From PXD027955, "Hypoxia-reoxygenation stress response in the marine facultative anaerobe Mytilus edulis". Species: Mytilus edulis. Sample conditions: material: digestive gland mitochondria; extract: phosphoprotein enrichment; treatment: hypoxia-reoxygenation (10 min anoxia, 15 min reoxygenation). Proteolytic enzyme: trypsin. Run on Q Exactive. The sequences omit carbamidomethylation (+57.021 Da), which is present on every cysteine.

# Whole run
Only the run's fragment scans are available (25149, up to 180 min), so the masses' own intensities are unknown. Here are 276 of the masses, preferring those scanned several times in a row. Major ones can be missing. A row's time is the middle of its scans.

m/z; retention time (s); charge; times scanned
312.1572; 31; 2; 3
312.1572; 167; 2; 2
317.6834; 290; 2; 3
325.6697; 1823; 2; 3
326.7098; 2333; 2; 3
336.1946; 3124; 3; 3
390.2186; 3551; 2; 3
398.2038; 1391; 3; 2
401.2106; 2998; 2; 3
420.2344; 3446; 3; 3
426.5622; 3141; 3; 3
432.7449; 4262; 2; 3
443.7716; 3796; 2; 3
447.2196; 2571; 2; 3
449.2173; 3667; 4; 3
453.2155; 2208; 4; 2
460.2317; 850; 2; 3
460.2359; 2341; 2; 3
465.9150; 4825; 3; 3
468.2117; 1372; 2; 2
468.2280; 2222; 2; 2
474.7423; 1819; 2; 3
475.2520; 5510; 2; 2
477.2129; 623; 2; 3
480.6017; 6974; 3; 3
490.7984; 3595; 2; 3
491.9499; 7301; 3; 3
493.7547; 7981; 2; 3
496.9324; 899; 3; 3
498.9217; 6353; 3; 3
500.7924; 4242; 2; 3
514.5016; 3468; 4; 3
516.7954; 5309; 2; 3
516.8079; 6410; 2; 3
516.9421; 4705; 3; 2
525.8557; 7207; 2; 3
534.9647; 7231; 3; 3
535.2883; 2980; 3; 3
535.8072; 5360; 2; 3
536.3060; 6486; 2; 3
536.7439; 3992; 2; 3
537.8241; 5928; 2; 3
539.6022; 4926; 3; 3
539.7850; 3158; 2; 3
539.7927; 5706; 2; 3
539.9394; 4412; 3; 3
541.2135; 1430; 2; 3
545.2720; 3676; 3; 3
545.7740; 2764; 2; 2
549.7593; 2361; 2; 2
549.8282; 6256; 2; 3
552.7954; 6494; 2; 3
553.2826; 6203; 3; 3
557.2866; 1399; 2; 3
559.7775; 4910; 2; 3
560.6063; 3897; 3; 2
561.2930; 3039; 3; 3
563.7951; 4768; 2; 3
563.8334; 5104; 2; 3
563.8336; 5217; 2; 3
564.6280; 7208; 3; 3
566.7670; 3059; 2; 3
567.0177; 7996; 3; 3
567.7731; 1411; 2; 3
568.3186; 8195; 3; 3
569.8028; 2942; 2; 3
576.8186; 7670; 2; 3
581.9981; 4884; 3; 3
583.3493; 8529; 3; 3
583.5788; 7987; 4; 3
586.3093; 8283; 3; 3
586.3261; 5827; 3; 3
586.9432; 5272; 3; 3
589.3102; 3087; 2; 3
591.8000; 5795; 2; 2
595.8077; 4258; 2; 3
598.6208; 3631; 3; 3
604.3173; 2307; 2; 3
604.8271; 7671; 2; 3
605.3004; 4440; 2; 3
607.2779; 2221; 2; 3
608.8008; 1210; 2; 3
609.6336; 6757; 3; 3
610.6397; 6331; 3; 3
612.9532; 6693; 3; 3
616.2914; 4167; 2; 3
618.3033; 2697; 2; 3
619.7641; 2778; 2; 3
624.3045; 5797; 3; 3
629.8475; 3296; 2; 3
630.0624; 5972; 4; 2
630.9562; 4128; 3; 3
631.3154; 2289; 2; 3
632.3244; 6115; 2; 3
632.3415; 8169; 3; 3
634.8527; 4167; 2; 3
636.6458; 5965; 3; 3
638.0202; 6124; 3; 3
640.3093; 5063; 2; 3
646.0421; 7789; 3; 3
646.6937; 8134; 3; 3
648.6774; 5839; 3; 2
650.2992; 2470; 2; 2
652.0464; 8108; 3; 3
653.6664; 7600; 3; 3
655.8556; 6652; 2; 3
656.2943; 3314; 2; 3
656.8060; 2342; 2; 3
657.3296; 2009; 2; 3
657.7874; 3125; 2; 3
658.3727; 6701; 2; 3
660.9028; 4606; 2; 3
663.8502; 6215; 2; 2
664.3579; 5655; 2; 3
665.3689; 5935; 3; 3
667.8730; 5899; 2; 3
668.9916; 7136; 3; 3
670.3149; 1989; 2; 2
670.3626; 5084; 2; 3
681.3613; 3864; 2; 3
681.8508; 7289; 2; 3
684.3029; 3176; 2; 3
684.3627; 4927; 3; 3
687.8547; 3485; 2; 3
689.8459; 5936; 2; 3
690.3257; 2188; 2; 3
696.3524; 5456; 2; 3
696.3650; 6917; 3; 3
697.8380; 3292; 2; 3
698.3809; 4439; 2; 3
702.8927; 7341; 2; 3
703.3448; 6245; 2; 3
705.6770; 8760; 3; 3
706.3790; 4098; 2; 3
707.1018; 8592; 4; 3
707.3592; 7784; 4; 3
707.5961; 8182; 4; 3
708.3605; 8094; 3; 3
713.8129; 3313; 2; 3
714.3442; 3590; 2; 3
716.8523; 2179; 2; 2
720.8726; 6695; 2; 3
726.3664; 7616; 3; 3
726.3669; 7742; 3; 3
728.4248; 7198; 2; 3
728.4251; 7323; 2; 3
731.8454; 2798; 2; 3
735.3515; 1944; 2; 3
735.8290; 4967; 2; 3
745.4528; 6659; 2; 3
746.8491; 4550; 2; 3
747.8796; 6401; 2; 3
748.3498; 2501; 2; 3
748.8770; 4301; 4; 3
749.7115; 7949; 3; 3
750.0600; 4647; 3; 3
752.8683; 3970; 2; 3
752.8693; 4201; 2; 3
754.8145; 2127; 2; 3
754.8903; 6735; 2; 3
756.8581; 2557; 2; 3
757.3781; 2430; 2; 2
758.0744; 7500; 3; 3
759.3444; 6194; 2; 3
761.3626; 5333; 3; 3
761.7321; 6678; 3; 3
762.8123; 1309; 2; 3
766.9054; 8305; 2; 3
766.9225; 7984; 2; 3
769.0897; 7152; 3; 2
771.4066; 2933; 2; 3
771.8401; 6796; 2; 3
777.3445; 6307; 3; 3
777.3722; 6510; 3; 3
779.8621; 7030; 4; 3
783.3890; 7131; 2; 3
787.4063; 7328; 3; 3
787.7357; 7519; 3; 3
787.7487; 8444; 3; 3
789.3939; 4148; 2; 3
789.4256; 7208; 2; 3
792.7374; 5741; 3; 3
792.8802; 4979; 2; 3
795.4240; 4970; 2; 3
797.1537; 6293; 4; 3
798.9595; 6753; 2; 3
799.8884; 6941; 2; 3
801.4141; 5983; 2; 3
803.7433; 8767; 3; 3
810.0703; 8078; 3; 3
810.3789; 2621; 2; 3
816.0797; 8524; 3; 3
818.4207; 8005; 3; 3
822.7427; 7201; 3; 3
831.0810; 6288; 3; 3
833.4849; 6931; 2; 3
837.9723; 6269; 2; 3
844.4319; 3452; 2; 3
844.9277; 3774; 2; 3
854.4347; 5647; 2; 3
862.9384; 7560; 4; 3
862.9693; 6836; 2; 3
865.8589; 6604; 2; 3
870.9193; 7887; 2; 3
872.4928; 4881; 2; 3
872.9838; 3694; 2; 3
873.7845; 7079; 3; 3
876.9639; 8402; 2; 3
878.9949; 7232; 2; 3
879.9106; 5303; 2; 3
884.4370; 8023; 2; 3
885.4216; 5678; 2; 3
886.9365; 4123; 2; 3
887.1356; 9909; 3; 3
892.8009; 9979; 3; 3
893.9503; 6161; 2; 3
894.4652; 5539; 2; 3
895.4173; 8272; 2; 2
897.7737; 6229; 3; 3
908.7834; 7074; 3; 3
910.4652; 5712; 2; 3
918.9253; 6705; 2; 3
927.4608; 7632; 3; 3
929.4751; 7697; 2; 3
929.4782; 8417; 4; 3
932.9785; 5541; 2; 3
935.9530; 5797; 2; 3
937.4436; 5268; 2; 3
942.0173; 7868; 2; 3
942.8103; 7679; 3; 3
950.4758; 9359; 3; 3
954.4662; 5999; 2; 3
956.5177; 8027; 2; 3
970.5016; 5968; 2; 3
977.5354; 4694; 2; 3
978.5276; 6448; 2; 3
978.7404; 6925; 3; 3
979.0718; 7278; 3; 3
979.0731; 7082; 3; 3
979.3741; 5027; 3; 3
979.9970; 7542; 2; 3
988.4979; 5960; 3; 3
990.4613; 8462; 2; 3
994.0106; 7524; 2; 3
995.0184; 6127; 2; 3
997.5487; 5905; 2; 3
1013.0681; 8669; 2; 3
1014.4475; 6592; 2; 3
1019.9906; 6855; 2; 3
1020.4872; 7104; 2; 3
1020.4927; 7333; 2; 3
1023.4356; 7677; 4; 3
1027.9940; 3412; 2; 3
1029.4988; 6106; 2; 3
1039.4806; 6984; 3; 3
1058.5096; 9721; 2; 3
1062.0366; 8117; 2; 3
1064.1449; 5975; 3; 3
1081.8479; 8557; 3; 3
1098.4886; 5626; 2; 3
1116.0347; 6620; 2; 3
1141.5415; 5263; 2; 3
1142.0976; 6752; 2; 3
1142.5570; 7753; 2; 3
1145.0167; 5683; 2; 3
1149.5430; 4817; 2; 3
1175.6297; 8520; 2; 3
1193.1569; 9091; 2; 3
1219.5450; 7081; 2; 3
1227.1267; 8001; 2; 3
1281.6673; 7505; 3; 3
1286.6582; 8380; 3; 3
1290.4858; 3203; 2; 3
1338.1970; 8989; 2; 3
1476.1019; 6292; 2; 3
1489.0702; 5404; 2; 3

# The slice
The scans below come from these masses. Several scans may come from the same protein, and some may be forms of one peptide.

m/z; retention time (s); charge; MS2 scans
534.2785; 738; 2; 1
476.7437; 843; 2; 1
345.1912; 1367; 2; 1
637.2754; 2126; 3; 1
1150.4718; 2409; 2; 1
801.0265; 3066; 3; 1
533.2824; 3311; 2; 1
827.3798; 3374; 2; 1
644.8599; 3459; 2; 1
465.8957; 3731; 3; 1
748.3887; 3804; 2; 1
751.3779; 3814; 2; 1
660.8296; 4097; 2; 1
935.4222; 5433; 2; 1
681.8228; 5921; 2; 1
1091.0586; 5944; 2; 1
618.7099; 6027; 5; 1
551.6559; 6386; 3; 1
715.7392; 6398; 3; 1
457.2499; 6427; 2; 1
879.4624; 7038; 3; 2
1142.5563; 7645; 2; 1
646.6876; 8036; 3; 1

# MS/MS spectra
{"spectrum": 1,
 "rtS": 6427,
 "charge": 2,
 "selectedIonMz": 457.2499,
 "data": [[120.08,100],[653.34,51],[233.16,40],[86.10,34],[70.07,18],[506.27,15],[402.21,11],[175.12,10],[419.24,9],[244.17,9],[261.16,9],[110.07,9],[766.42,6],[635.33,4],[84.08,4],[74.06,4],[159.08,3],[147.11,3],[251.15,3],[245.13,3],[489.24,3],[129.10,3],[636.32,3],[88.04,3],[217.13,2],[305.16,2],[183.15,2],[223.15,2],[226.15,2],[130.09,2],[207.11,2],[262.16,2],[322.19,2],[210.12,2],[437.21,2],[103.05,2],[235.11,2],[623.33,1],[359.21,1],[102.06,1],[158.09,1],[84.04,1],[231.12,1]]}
First choice: FLFSPFR
Estimated confidence: near certain, 99%
Ions assigned:
mz,ion
70.07,imm. P
86.10,imm. L/I
120.08,imm. F
158.09,y1-NH3+
175.12,y1+
207.11,FS-CO internal
233.16,a2+
235.11,FS internal
245.13,y4-NH3++
261.16,b2+
305.16,y2-NH3+
322.19,y2+
402.21,y3-NH3+
419.24,y3+
489.24,y4-NH3+
506.27,y4+
635.33,y5-H2O+
636.32,y5-NH3+
653.34,y5+
766.42,y6+

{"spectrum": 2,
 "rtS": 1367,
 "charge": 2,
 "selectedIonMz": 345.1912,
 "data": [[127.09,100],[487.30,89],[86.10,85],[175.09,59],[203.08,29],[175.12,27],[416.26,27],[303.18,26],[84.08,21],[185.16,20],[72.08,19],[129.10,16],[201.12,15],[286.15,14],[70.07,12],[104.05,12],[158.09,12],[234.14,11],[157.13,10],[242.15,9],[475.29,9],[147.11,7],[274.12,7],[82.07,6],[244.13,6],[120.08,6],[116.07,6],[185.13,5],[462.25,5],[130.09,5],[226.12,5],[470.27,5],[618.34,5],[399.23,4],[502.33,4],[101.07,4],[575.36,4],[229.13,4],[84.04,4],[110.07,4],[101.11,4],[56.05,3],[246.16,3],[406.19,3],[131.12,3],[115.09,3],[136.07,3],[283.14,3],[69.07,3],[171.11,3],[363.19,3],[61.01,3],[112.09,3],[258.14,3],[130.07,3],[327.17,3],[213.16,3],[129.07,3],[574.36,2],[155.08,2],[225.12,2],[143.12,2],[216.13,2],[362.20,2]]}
First choice: AMAIGAR
Estimated confidence: near certain, 99%
Ions assigned:
mz,ion
86.10,imm. L/I
101.07,GA-CO internal
104.05,imm. M
112.09,imm. R-NH3
129.07,GA internal
143.12,IG-CO internal
157.13,AI-CO internal
158.09,y1-NH3+
171.11,IG internal
175.09,a2+
175.12,y1+
185.13,AI internal
203.08,b2+
229.13,y2-NH3+
242.15,AIG internal
246.16,y2+
274.12,b3+
286.15,y3-NH3+
303.18,y3+
399.23,y4-NH3+
416.26,y4+
470.27,y5-NH3+
487.30,y5+
618.34,y6+

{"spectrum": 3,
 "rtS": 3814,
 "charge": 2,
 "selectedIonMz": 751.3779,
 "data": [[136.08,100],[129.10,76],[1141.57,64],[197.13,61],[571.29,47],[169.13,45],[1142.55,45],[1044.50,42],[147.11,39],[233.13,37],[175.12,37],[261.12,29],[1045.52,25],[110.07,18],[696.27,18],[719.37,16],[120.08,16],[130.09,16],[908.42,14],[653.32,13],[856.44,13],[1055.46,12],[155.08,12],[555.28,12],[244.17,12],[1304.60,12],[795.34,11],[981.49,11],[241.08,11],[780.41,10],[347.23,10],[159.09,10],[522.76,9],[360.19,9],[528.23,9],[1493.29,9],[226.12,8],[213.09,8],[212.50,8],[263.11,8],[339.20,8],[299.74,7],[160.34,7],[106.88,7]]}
First choice: VPYPGMTGHDVLSK as its M+1 isotope
Estimated confidence: near certain, 99%
Ions assigned:
mz,ion
110.07,imm. H
129.10,y1-H2O+
130.09,y1-NH3+
136.08,imm. Y
147.11,y1+
155.08,PG internal
169.13,a2+
197.13,b2+
233.13,PY-CO internal
261.12,PY internal
347.23,y3+
360.19,b3+
522.76,y10++
528.23,b10++
571.29,y11++
856.44,y8+
1044.50,y10+
1055.46,b10+
1141.57,y11+

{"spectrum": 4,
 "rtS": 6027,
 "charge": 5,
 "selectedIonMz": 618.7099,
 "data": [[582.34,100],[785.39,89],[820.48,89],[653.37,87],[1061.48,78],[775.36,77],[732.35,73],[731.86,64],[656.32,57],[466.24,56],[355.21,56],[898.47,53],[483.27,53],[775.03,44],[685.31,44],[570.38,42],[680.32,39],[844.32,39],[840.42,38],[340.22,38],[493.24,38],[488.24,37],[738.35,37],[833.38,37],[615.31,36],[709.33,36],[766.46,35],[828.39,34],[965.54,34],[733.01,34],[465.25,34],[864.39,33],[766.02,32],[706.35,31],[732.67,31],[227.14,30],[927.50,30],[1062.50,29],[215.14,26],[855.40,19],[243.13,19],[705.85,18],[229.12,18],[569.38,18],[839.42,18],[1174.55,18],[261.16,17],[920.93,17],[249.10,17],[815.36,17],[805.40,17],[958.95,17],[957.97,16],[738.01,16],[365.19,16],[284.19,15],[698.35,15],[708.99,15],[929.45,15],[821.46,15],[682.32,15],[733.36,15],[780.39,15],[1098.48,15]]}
First choice: KIMEESDIDIHVADGFDHAAQLAVQHAK as its M+1 isotope
Estimated confidence: very likely, 90%
Ions assigned:
mz,ion
284.19,LAV internal
355.21,y3+
365.19,VQH internal
466.24,y4-NH3+
483.27,y4+
582.34,y5+
653.37,y6+
656.32,b11++
705.85,b12++
706.35,b12++ isotope
732.35,b20+++
766.46,y7+
775.03,b21+++
775.36,b21+++ isotope
815.36,b7-H2O+
833.38,b7+
957.97,y18++
965.54,y9+
1061.48,b9+
1062.50,b19++
1174.55,b10+

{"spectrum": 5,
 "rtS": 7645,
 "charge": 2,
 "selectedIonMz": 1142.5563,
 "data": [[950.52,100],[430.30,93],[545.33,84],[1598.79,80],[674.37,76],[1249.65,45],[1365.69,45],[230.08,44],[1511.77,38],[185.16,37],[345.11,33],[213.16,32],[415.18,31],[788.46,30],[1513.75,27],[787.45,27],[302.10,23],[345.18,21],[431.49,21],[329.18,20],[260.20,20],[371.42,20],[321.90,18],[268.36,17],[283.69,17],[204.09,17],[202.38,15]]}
First choice: none found

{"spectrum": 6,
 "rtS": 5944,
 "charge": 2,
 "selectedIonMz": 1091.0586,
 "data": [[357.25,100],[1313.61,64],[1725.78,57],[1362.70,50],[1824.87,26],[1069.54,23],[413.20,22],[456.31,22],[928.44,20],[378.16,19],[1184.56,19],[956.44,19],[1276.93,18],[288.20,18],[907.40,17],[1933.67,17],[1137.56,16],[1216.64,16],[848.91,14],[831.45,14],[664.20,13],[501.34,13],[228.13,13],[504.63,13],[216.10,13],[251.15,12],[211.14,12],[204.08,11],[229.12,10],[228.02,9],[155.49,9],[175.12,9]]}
First choice: VEGYEQLHLDEPVTDVPLK
Estimated confidence: very likely, 90%
Ions assigned:
mz,ion
211.14,PL internal
229.12,b2+
251.15,LH internal
357.25,y3+
413.20,PVTD internal
456.31,y4+
928.44,a8+
956.44,b8+
1069.54,b9+
1184.56,b10+
1313.61,b11+
1362.70,y12+
1725.78,b15+
1824.87,b16+

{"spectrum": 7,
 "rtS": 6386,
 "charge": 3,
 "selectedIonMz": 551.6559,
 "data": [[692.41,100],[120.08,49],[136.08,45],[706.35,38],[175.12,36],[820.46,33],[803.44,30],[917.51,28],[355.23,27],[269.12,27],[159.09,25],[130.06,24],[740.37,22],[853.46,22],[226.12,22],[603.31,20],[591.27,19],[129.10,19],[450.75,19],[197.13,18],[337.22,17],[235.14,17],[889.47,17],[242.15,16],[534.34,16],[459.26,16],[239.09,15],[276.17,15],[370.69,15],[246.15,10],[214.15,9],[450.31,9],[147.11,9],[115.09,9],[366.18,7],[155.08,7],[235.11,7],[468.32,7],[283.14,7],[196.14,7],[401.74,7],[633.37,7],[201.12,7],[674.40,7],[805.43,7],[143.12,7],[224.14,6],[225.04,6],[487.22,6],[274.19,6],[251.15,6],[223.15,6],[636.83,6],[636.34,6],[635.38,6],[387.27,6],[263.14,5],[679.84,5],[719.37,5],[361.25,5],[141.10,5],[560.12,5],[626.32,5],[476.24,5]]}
First choice: QLLLPGNPQGTFLVR
Estimated confidence: near certain, 99%
Ions assigned:
mz,ion
120.08,imm. F
155.08,PG internal
175.12,y1+
214.15,a2+
224.14,b2-H2O+
226.12,PQ internal
242.15,b2+
269.12,PGN internal
274.19,y2+
283.14,PQG internal
337.22,b3-H2O+
355.23,b3+
366.18,PGNP internal
387.27,y3+
401.74,y7-H2O++
450.31,b4-H2O+
450.75,y8-NH3++
459.26,y8++
468.32,b4+
534.34,y4+
635.38,y5+
674.40,y6-H2O+
692.41,y6+
803.44,y7-NH3+
820.46,y7+
917.51,y8+

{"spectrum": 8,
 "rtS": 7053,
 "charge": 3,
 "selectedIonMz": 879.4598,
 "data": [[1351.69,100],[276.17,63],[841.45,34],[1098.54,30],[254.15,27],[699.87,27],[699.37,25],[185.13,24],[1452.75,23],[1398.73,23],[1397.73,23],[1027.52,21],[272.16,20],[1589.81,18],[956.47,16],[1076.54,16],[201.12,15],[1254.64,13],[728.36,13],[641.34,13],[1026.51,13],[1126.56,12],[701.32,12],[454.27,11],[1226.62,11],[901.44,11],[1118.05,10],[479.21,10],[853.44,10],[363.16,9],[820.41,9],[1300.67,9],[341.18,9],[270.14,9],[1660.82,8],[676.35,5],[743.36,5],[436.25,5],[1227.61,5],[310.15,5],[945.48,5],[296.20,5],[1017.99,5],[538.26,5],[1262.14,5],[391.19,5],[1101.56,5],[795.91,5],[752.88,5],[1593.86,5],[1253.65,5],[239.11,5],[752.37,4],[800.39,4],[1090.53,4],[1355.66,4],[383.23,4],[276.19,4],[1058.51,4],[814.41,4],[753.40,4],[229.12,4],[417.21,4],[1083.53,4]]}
First choice: IASLSLYDIAHTPGVAADLSHIDTR
Estimated confidence: near certain, 99%
Ions assigned:
mz,ion
185.13,b2+
201.12,SL internal
229.12,DI internal
239.11,HT internal
254.15,b3-H2O+
272.16,b3+
276.17,y2+
310.15,AHT internal
391.19,y3+
454.27,b5-H2O+
479.21,SLYD internal
641.34,y5+
676.35,y13++
728.36,y6+
841.45,y7+
956.47,y8+
1017.99,y19-NH3++
1026.51,y19++
1027.52,y9+
1098.54,y10+
1118.05,y21-NH3++
1126.56,y21++
1226.62,y23++
1253.65,y24-NH3++
1254.64,y12+
1262.14,y24++
1351.69,y13+
1452.75,y14+
1589.81,y15+
1660.82,y16+

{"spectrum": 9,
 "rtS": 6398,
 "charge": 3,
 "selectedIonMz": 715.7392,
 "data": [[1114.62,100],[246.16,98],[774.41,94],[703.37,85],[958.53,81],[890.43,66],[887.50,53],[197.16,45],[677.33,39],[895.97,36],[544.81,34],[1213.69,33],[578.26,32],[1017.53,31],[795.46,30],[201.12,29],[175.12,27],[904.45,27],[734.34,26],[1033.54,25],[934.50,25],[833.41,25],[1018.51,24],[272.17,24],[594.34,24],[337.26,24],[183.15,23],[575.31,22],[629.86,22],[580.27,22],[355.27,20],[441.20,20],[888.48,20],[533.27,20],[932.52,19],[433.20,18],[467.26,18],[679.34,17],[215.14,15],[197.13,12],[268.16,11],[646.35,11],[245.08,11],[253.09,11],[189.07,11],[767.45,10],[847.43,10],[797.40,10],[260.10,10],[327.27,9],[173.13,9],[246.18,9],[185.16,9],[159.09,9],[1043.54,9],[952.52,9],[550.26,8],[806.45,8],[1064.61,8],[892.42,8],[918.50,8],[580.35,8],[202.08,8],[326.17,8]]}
First choice: KILPIDDHVGVAIAGLTADAR
Estimated confidence: near certain, 99%
Ions assigned:
mz,ion
175.12,y1+
197.13,LT-H2O internal
215.14,LT internal
246.16,y2+
253.09,DH internal
326.17,PID internal
327.27,a3+
337.26,b3-H2O+
355.27,b3+
441.20,PIDD internal
533.27,y5+
544.81,b10++
578.26,PIDDH internal
594.34,b11++
629.86,b12++
646.35,y6+
677.33,PIDDHV internal
703.37,y7+
774.41,y8+
795.46,b7+
895.97,y18++
932.52,b8+
952.52,y19++
958.53,y10+
1114.62,y12+
1213.69,y13+

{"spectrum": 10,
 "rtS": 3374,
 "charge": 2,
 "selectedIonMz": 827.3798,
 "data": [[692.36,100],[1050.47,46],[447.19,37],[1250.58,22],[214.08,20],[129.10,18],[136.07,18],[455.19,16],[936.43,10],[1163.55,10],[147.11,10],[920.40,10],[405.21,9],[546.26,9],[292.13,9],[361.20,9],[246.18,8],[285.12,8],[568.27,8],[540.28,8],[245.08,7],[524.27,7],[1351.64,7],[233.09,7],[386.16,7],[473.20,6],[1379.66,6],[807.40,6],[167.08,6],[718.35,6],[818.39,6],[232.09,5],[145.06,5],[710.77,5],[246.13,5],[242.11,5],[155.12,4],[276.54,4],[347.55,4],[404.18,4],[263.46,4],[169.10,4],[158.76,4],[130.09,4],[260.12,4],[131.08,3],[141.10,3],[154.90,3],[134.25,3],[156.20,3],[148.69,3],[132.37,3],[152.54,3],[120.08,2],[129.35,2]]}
First choice: SGSATSINEDPAYDVK
Estimated confidence: near certain, 99%
Ions assigned:
mz,ion
129.10,y1-H2O+
130.09,y1-NH3+
136.07,imm. Y
141.10,PA-CO internal
145.06,b2+
147.11,y1+
169.10,PA internal
214.08,b3-H2O+
232.09,b3+
242.11,SAT-H2O internal
245.08,ED internal
246.18,y2+
260.12,SAT internal
285.12,b4-H2O+
361.20,y3+
386.16,b5-H2O+
404.18,b5+
447.19,DPAY internal
473.20,b6-H2O+
524.27,y4+
546.26,PAYDV internal
692.36,y6+
718.35,b8+
807.40,y7+
818.39,precursor-H2O++
936.43,y8+
1050.47,y9+
1163.55,y10+
1250.58,y11+
1351.64,y12+

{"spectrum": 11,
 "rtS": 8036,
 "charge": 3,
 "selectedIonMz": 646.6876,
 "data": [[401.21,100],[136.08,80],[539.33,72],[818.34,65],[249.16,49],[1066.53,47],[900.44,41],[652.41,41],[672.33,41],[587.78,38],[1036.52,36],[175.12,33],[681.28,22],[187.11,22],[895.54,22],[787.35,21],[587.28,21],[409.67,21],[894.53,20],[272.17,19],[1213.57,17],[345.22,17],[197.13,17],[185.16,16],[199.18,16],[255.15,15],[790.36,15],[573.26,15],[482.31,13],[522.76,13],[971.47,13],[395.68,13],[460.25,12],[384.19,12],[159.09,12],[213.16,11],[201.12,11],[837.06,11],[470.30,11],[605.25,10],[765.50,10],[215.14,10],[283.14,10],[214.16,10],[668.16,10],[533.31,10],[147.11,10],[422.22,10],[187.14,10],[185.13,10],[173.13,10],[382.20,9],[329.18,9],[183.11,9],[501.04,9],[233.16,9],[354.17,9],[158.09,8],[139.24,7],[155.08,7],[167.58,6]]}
First choice: DEDHIAHIIELLGPIPR
Estimated confidence: near certain, 99%
Ions assigned:
mz,ion
158.09,y1-NH3+
175.12,y1+
255.15,y2-NH3+
272.17,y2+
409.67,b7++
482.31,y4+
522.76,b9++
539.33,y5+
587.28,b10++
652.41,y6+
681.28,b6+
765.50,y7+
818.34,b7+
894.53,y8+
895.54,y8+ isotope

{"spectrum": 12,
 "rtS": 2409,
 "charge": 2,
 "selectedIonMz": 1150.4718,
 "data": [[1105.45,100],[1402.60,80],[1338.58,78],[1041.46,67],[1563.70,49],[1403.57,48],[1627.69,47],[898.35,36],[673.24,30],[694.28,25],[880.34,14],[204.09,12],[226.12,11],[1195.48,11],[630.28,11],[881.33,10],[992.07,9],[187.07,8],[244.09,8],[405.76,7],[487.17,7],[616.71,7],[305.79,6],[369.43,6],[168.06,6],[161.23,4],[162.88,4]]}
First choice: GEGEGQDPQPAEPQADERM[Oxidation]DQ
Estimated confidence: very likely, 90%
Ions assigned:
mz,ion
187.07,b2+
226.12,PQ internal
244.09,b3+
630.28,y5-CH4SO+
673.24,b7+
694.28,y5+
880.34,y7+
881.33,b9-NH3+
898.35,b9+
1041.46,y9-CH4SO+
1105.45,y9+
1195.48,b12+
1338.58,y12-CH4SO+
1402.60,y12+
1403.57,b14-NH3+
1627.69,y14+

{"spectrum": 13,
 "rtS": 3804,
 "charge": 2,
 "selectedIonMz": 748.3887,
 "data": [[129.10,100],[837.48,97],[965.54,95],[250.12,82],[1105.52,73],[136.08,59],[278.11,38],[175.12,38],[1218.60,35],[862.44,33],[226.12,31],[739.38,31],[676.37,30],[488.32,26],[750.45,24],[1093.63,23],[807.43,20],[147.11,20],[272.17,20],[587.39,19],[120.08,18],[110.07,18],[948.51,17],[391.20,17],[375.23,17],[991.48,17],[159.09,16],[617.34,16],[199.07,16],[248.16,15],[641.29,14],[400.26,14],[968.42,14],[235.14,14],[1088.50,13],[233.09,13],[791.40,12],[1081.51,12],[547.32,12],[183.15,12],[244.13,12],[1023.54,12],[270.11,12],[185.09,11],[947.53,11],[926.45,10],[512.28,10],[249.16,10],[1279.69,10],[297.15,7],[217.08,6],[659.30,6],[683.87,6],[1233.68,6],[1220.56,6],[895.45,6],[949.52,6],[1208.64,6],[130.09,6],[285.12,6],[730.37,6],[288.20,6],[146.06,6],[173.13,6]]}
First choice: ESADKQSYVLSIR
Estimated confidence: near certain, 99%
Ions assigned:
mz,ion
136.08,imm. Y
175.12,y1+
199.07,b2-H2O+
217.08,b2+
270.11,b3-H2O+
288.20,y2+
375.23,y3+
488.32,y4+
547.32,y9++
587.39,y5+
641.29,b6-H2O+
659.30,b6+
683.87,y12++
739.38,precursor-H2O++
750.45,y6+
837.48,y7+
947.53,y8-H2O+
948.51,y8-NH3+
965.54,y8+
1093.63,y9+
1279.69,y11+

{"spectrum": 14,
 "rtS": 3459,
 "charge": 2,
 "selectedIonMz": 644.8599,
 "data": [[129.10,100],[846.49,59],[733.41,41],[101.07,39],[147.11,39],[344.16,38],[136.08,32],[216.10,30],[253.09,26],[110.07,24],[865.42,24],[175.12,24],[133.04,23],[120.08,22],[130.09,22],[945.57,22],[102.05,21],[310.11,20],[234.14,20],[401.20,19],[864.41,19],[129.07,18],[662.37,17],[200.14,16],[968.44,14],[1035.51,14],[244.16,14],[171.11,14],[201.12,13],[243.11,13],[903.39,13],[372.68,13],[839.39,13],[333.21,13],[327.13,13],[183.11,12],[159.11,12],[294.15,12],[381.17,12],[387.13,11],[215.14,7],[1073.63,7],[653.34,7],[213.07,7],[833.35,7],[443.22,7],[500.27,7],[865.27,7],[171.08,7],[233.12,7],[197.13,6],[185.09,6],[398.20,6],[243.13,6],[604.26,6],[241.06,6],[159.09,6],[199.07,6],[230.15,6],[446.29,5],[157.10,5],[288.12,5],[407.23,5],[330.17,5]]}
First choice: TNQVIASEIVSK
Estimated confidence: near certain, 99%
Ions assigned:
mz,ion
101.07,imm. Q
102.05,imm. E
129.10,y1-H2O+
130.09,y1-NH3+
147.11,y1+
199.07,b2-NH3+
216.10,b2+
234.14,y2+
288.12,ASE internal
327.13,b3-NH3+
330.17,SEI internal
333.21,y3+
344.16,b3+
401.20,IASE internal
443.22,b4+
446.29,y4+
662.37,y6+
733.41,y7+
846.49,y8+
945.57,y9+
1073.63,y10+

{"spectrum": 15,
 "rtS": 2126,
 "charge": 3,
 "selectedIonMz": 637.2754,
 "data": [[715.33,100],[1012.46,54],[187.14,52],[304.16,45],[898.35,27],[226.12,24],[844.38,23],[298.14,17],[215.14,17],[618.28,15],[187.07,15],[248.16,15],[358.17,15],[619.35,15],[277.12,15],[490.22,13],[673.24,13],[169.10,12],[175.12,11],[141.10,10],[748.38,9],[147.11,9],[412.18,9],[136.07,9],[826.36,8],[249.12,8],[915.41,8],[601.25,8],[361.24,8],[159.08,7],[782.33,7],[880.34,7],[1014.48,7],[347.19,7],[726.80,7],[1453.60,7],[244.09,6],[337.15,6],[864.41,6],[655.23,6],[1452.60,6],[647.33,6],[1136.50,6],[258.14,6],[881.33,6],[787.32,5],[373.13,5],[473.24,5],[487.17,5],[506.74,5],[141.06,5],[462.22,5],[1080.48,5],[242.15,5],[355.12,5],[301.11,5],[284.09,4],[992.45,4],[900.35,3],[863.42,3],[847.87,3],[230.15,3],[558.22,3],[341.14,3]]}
Compared with scan 12, this peptide measures about 390.12 Da lighter. Recurring here: that scan's b2+, b3+, b7+ and b9+. Shifted by that mass: that scan's y5+ to 304.16 (y2+ here), y7+ to 490.22 (y4+ here), y9+ to 715.33 (y6+ here), y12+ to 1012.46 (y9+ here).
First choice: GEGEGQDPQPAEPQADER
Estimated confidence: near certain, 99%
Ions assigned:
mz,ion
141.10,PA-CO internal
159.08,a2+
169.10,PA internal
175.12,y1+
187.07,b2+
226.12,PQ internal
244.09,b3+
298.14,PAE internal
301.11,GQD internal
304.16,y2+
341.14,QDP internal
355.12,b4-H2O+
358.17,y6++
373.13,b4+
490.22,y4+
506.74,y9++
601.25,y5-NH3+
618.28,y5+
655.23,b7-H2O+
673.24,b7+
715.33,y6+
826.36,y7-H2O+
844.38,y7+
880.34,b9-H2O+
881.33,b9-NH3+
898.35,b9+
915.41,y8+
1012.46,y9+

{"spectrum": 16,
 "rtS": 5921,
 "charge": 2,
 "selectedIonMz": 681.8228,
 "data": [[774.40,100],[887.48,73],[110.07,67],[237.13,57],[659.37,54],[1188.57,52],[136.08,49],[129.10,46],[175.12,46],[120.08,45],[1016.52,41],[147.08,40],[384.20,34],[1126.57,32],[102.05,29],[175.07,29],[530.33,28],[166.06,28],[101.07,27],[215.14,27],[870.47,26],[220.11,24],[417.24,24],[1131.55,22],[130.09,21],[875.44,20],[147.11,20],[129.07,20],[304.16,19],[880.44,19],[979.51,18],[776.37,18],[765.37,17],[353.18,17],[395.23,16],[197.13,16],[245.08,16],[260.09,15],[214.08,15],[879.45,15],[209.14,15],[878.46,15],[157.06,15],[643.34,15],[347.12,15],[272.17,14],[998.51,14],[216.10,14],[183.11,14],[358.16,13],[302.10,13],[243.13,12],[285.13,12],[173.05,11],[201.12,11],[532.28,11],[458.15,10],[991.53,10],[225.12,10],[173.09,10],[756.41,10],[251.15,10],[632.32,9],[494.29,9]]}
First choice: SSGDELDELIER
Estimated confidence: near certain, 99%
Ions assigned:
mz,ion
102.05,imm. E
147.08,a2+
157.06,b2-H2O+
175.07,b2+
175.12,y1+
214.08,b3-H2O+
260.09,SGD internal
302.10,GDE internal
304.16,y2+
347.12,b4+
358.16,DEL internal
417.24,y3+
458.15,b5-H2O+
530.33,y4+
659.37,y5+
774.40,y6+
887.48,y7+
998.51,y8-H2O+
1016.52,y8+
1131.55,y9+
1188.57,y10+

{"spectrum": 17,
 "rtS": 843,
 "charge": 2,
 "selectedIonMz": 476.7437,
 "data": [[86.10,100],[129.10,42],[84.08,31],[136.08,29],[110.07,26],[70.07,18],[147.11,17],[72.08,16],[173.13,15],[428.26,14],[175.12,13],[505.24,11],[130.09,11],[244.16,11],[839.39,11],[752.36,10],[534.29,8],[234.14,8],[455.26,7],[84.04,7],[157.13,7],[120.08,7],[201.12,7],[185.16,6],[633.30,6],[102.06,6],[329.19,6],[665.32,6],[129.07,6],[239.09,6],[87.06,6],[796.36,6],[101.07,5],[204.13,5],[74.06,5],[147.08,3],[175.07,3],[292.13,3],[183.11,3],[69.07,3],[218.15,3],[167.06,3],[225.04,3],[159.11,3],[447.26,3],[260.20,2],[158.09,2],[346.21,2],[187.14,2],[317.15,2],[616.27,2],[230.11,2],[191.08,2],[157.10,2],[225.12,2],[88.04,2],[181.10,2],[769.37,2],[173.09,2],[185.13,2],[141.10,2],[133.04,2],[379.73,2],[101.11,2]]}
First choice: ISSMSTQAK
Estimated confidence: near certain, 99%
Ions assigned:
mz,ion
74.06,imm. T
84.04,imm. Q-NH3
84.08,imm. K-NH3
86.10,imm. L/I
101.07,imm. Q
101.11,imm. K
129.10,y1-H2O+
130.09,y1-NH3+
147.11,y1+
173.13,a2+
183.11,b2-H2O+
201.12,b2+
218.15,y2+
317.15,STQ internal
346.21,y3+
447.26,y4+
534.29,y5+
665.32,y6+
752.36,y7+
839.39,y8+

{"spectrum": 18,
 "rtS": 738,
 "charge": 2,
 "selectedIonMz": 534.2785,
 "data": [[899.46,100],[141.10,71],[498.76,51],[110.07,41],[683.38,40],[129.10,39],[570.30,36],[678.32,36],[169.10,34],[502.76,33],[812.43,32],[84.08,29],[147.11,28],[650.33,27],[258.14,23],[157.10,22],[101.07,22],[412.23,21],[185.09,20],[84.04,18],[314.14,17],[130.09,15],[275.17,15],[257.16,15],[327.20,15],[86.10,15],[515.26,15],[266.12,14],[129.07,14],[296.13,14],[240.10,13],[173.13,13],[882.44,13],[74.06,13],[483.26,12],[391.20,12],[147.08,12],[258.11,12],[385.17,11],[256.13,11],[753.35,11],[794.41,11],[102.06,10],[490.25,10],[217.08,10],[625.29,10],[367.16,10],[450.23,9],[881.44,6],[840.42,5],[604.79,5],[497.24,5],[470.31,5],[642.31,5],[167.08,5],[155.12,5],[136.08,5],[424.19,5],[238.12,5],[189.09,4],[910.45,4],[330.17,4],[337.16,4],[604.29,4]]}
First choice: APSELSAHQK
Estimated confidence: near certain, 99%
Ions assigned:
mz,ion
84.04,imm. E-H2O
84.08,imm. K-NH3
86.10,imm. L/I
101.07,imm. Q
102.06,imm. E
110.07,imm. H
129.10,y1-H2O+
130.09,y1-NH3+
141.10,a2+
147.11,y1+
157.10,PS-CO internal
167.08,PS-H2O internal
169.10,b2+
185.09,PS internal
189.09,SE-CO internal
217.08,SE internal
238.12,b3-H2O+
256.13,b3+
257.16,y2-H2O+
258.14,y2-NH3+
266.12,HQ internal
275.17,y2+
314.14,PSE internal
337.16,AHQ internal
367.16,b4-H2O+
385.17,b4+
412.23,y3+
424.19,SAHQ internal
450.23,y8++
483.26,y4+
490.25,y9-NH3++
498.76,y9++
570.30,y5+
683.38,y6+
794.41,y7-H2O+
812.43,y7+
881.44,y8-H2O+
882.44,y8-NH3+
899.46,y8+

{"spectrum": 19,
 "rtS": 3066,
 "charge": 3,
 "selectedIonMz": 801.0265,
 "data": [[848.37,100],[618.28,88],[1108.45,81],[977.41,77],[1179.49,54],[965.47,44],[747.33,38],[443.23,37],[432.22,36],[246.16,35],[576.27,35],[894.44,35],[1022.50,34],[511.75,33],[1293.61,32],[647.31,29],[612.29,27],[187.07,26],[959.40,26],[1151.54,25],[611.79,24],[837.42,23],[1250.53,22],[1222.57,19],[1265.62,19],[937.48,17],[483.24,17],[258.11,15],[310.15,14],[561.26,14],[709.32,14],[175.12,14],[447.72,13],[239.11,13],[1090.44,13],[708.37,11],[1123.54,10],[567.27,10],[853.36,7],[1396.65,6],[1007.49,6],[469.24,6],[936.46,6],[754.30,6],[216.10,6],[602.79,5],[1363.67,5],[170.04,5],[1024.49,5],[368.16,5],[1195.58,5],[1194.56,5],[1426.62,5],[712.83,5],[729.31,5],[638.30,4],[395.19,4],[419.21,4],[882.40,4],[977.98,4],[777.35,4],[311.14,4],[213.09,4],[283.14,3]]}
First choice: TNARPPAEGAGEAAMETEGEGEAR
Estimated confidence: near certain, 99%
Ions assigned:
mz,ion
175.12,y1+
187.07,EG internal
216.10,b2+
246.16,y2+
258.11,AEG internal
395.19,PPAE internal
419.21,b8++
432.22,y4+
443.23,b4+
447.72,b9++
483.24,b10++
511.75,b11++
561.26,y5+
567.27,b12-H2O++
576.27,b12++
602.79,b13-H2O++
611.79,b13++
612.29,b13++ isotope
618.28,y6+
638.30,b14-H2O++
647.31,b14++
708.37,b7+
712.83,b15++
729.31,y7-H2O+
747.33,y7+
777.35,b16++
837.42,b8+
848.37,y8+
894.44,b9+
937.48,a10+
959.40,y9-H2O+
965.47,b10+
977.41,y9+
1022.50,b11+
1090.44,y10-H2O+
1108.45,y10+
1151.54,b12+
1179.49,y11+
1222.57,b13+
1250.53,y12+
1265.62,a14+
1293.61,b14+

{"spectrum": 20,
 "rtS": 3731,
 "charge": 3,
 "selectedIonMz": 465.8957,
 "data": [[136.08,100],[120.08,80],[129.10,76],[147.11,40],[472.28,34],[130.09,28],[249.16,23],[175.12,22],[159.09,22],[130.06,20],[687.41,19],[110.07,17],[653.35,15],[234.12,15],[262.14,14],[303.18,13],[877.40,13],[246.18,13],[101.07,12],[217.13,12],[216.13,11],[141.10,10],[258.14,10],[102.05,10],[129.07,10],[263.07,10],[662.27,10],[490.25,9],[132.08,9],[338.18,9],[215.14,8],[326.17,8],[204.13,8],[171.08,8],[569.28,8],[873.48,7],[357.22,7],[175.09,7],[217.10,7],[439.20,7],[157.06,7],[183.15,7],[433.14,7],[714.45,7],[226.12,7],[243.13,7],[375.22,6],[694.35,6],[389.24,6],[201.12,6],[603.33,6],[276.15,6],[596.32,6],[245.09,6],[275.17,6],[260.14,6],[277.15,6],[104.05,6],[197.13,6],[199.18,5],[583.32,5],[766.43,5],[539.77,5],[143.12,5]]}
First choice: NFCTWSKPLDK
Estimated confidence: near certain, 99%
Ions assigned:
mz,ion
120.08,imm. F
129.10,y1-H2O+
130.09,y1-NH3+
147.11,y1+
159.09,imm. W
234.12,a2+
245.09,b2-NH3+
262.14,y2+
326.17,PLD internal
375.22,y3+
472.28,y4+
687.41,y6+
873.48,y7+

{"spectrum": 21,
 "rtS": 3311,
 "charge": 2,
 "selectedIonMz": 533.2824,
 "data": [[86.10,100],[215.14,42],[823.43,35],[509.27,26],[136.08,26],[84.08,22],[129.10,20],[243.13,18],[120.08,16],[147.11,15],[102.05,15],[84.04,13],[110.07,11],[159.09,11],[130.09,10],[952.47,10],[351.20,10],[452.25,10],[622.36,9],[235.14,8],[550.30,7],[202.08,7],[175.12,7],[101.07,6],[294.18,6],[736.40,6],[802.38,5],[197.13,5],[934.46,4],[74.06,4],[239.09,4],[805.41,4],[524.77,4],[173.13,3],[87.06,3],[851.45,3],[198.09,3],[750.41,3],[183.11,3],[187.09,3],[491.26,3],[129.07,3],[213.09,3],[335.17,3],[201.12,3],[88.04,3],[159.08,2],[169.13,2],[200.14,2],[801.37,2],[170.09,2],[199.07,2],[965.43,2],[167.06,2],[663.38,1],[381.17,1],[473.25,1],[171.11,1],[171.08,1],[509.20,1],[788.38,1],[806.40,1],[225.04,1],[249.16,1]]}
First choice: LESNIGTGFK
Estimated confidence: near certain, 99%
Ions assigned:
mz,ion
74.06,imm. T
84.04,imm. E-H2O
84.08,imm. K-NH3
86.10,imm. L/I
87.06,imm. N
102.05,imm. E
120.08,imm. F
129.10,y1-H2O+
130.09,y1-NH3+
147.11,y1+
159.08,GT internal
171.11,IG internal
202.08,SN internal
215.14,a2+
243.13,b2+
294.18,y2+
351.20,y3+
452.25,y4+
491.26,y5-H2O+
509.27,y5+
524.77,precursor-NH3++
622.36,y6+
736.40,y7+
805.41,y8-H2O+
806.40,y8-NH3+
823.43,y8+
934.46,y9-H2O+
952.47,y9+

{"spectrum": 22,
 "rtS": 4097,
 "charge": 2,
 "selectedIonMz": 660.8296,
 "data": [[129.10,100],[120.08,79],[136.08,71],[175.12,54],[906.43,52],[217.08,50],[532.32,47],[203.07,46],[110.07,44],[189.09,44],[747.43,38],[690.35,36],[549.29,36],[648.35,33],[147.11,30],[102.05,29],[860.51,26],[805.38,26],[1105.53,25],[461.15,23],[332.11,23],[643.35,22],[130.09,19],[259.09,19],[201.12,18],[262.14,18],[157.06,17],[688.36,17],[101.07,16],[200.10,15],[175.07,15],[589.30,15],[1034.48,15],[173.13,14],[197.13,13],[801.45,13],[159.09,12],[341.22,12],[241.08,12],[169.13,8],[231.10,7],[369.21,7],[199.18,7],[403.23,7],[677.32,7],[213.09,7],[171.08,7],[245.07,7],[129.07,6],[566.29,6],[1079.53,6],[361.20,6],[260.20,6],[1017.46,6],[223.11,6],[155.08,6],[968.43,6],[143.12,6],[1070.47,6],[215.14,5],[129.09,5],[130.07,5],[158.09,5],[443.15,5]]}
First choice: SDEEIVVSTVDK
Estimated confidence: near certain, 99%
Ions assigned:
mz,ion
102.05,imm. E
129.10,y1-H2O+
130.09,y1-NH3+
147.11,y1+
175.07,a2+
203.07,b2+
262.14,y2+
332.11,b3+
361.20,y3+
461.15,b4+
549.29,y5+
648.35,y6+
747.43,y7+
860.51,y8+

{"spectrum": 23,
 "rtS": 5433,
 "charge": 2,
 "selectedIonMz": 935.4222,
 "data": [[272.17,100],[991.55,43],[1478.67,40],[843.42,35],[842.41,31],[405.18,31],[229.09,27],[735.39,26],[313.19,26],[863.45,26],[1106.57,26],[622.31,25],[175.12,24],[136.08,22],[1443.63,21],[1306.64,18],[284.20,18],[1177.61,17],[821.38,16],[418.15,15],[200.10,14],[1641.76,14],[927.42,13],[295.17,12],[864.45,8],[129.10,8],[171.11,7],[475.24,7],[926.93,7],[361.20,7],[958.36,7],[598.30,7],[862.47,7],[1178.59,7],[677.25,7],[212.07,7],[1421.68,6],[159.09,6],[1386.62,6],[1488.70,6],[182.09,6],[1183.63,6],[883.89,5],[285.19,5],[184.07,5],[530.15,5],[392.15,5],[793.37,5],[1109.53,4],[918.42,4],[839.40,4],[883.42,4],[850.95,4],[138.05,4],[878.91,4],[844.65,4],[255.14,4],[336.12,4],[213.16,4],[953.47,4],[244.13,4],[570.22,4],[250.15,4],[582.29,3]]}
First choice: NNYGDEADKQLFNWR
Estimated confidence: very likely, 90%
Ions assigned:
mz,ion
136.08,imm. Y
159.09,imm. W
175.12,y1+
212.07,b2-NH3+
229.09,b2+
244.13,DK internal
336.12,YGD internal
361.20,y2+
392.15,b3+
475.24,y3+
622.31,y4+
735.39,y5+
821.38,y13++
863.45,y6+
991.55,y7+
1106.57,y8+
1177.61,y9+
1306.64,y10+
1421.68,y11+
1641.76,y13+

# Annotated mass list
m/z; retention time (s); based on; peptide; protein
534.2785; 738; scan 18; APSELSAHQK; Proteasome subunit alpha type (A0A8S3UDK6)
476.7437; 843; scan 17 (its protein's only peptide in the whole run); ISSMSTQAK; TTF-type domain-containing protein (A0A8S3T841) (rests on one peptide)
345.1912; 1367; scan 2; AMAIGAR; Proteasome subunit alpha type (A0A8S3UDK6)
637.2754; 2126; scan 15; GEGEGQDPQPAEPQADER; Proteasome subunit alpha type (A0A8S3UDK6)
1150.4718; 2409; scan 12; GEGEGQDPQPAEPQADERM[Oxidation]DQ; Proteasome subunit alpha type (A0A8S3UDK6)
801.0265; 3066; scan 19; TNARPPAEGAGEAAMETEGEGEAR; Proteasome subunit alpha type (A0A8S3UDK6)
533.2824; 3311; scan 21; LESNIGTGFK; Uncharacterized protein (A0A8S3PM81)
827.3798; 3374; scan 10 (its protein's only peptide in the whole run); SGSATSINEDPAYDVK; Phosphodiesterase (A0A8S3SNM4) (rests on one peptide)
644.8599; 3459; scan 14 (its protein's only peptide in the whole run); TNQVIASEIVSK; inx (rests on one peptide)
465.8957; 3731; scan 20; NFCTWSKPLDK; Uncharacterized protein (A0A8S3PM81)
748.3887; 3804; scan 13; ESADKQSYVLSIR; Tyrosine-protein kinase (A0A8S3U615)
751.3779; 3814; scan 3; VPYPGMTGHDVLSK as its M+1 isotope; Tyrosine-protein kinase (A0A8S3U615)
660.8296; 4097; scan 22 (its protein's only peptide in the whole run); SDEEIVVSTVDK; SLC2A13 (A0A8S3UME0) (rests on one peptide)
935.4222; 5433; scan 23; NNYGDEADKQLFNWR; Uncharacterized protein (A0A8S3TVX0)
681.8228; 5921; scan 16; SSGDELDELIER; TPM domain-containing protein (A0A8S3U3J2)
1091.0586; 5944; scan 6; VEGYEQLHLDEPVTDVPLK; Uncharacterized protein (A0A8S3PM81)
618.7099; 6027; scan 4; KIMEESDIDIHVADGFDHAAQLAVQHAK as its M+1 isotope; Succinate--CoA ligase [GDP-forming] subunit beta, mitochondrial (A0A8S3UPA7)
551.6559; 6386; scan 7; QLLLPGNPQGTFLVR; Tyrosine-protein kinase (A0A8S3U615)
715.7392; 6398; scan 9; KILPIDDHVGVAIAGLTADAR; Proteasome subunit alpha type (A0A8S3UDK6)
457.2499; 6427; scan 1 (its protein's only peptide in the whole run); FLFSPFR; AQP1 (A0A8S3S6R5) (rests on one peptide)
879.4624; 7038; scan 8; IASLSLYDIAHTPGVAADLSHIDTR; Malate dehydrogenase (A0A8S3V8F3)
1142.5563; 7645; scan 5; no label; -
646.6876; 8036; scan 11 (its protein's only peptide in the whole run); DEDHIAHIIELLGPIPR; non-specific serine/threonine protein kinase (A0A8S3SG46) (rests on one peptide)

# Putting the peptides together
- Scans 2, 9, 12, 15, 18 and 19: 6 peptides of Proteasome subunit alpha type (MEDL_52999, A0A8S3UDK6). These scans cover residues 52-82, 158-164 and 242-286 of its 286 residues.
- Scans 3, 7 and 13: 3 peptides of Tyrosine-protein kinase (MEDL_53516, A0A8S3U615). These scans cover residues 135-162 and 545-558 of its 621 residues.
- Scans 6, 20 and 21: 3 peptides of Uncharacterized protein (MEDL_405, A0A8S3PM81). These scans cover residues 112-121, 174-184 and 905-923 of its 1079 residues.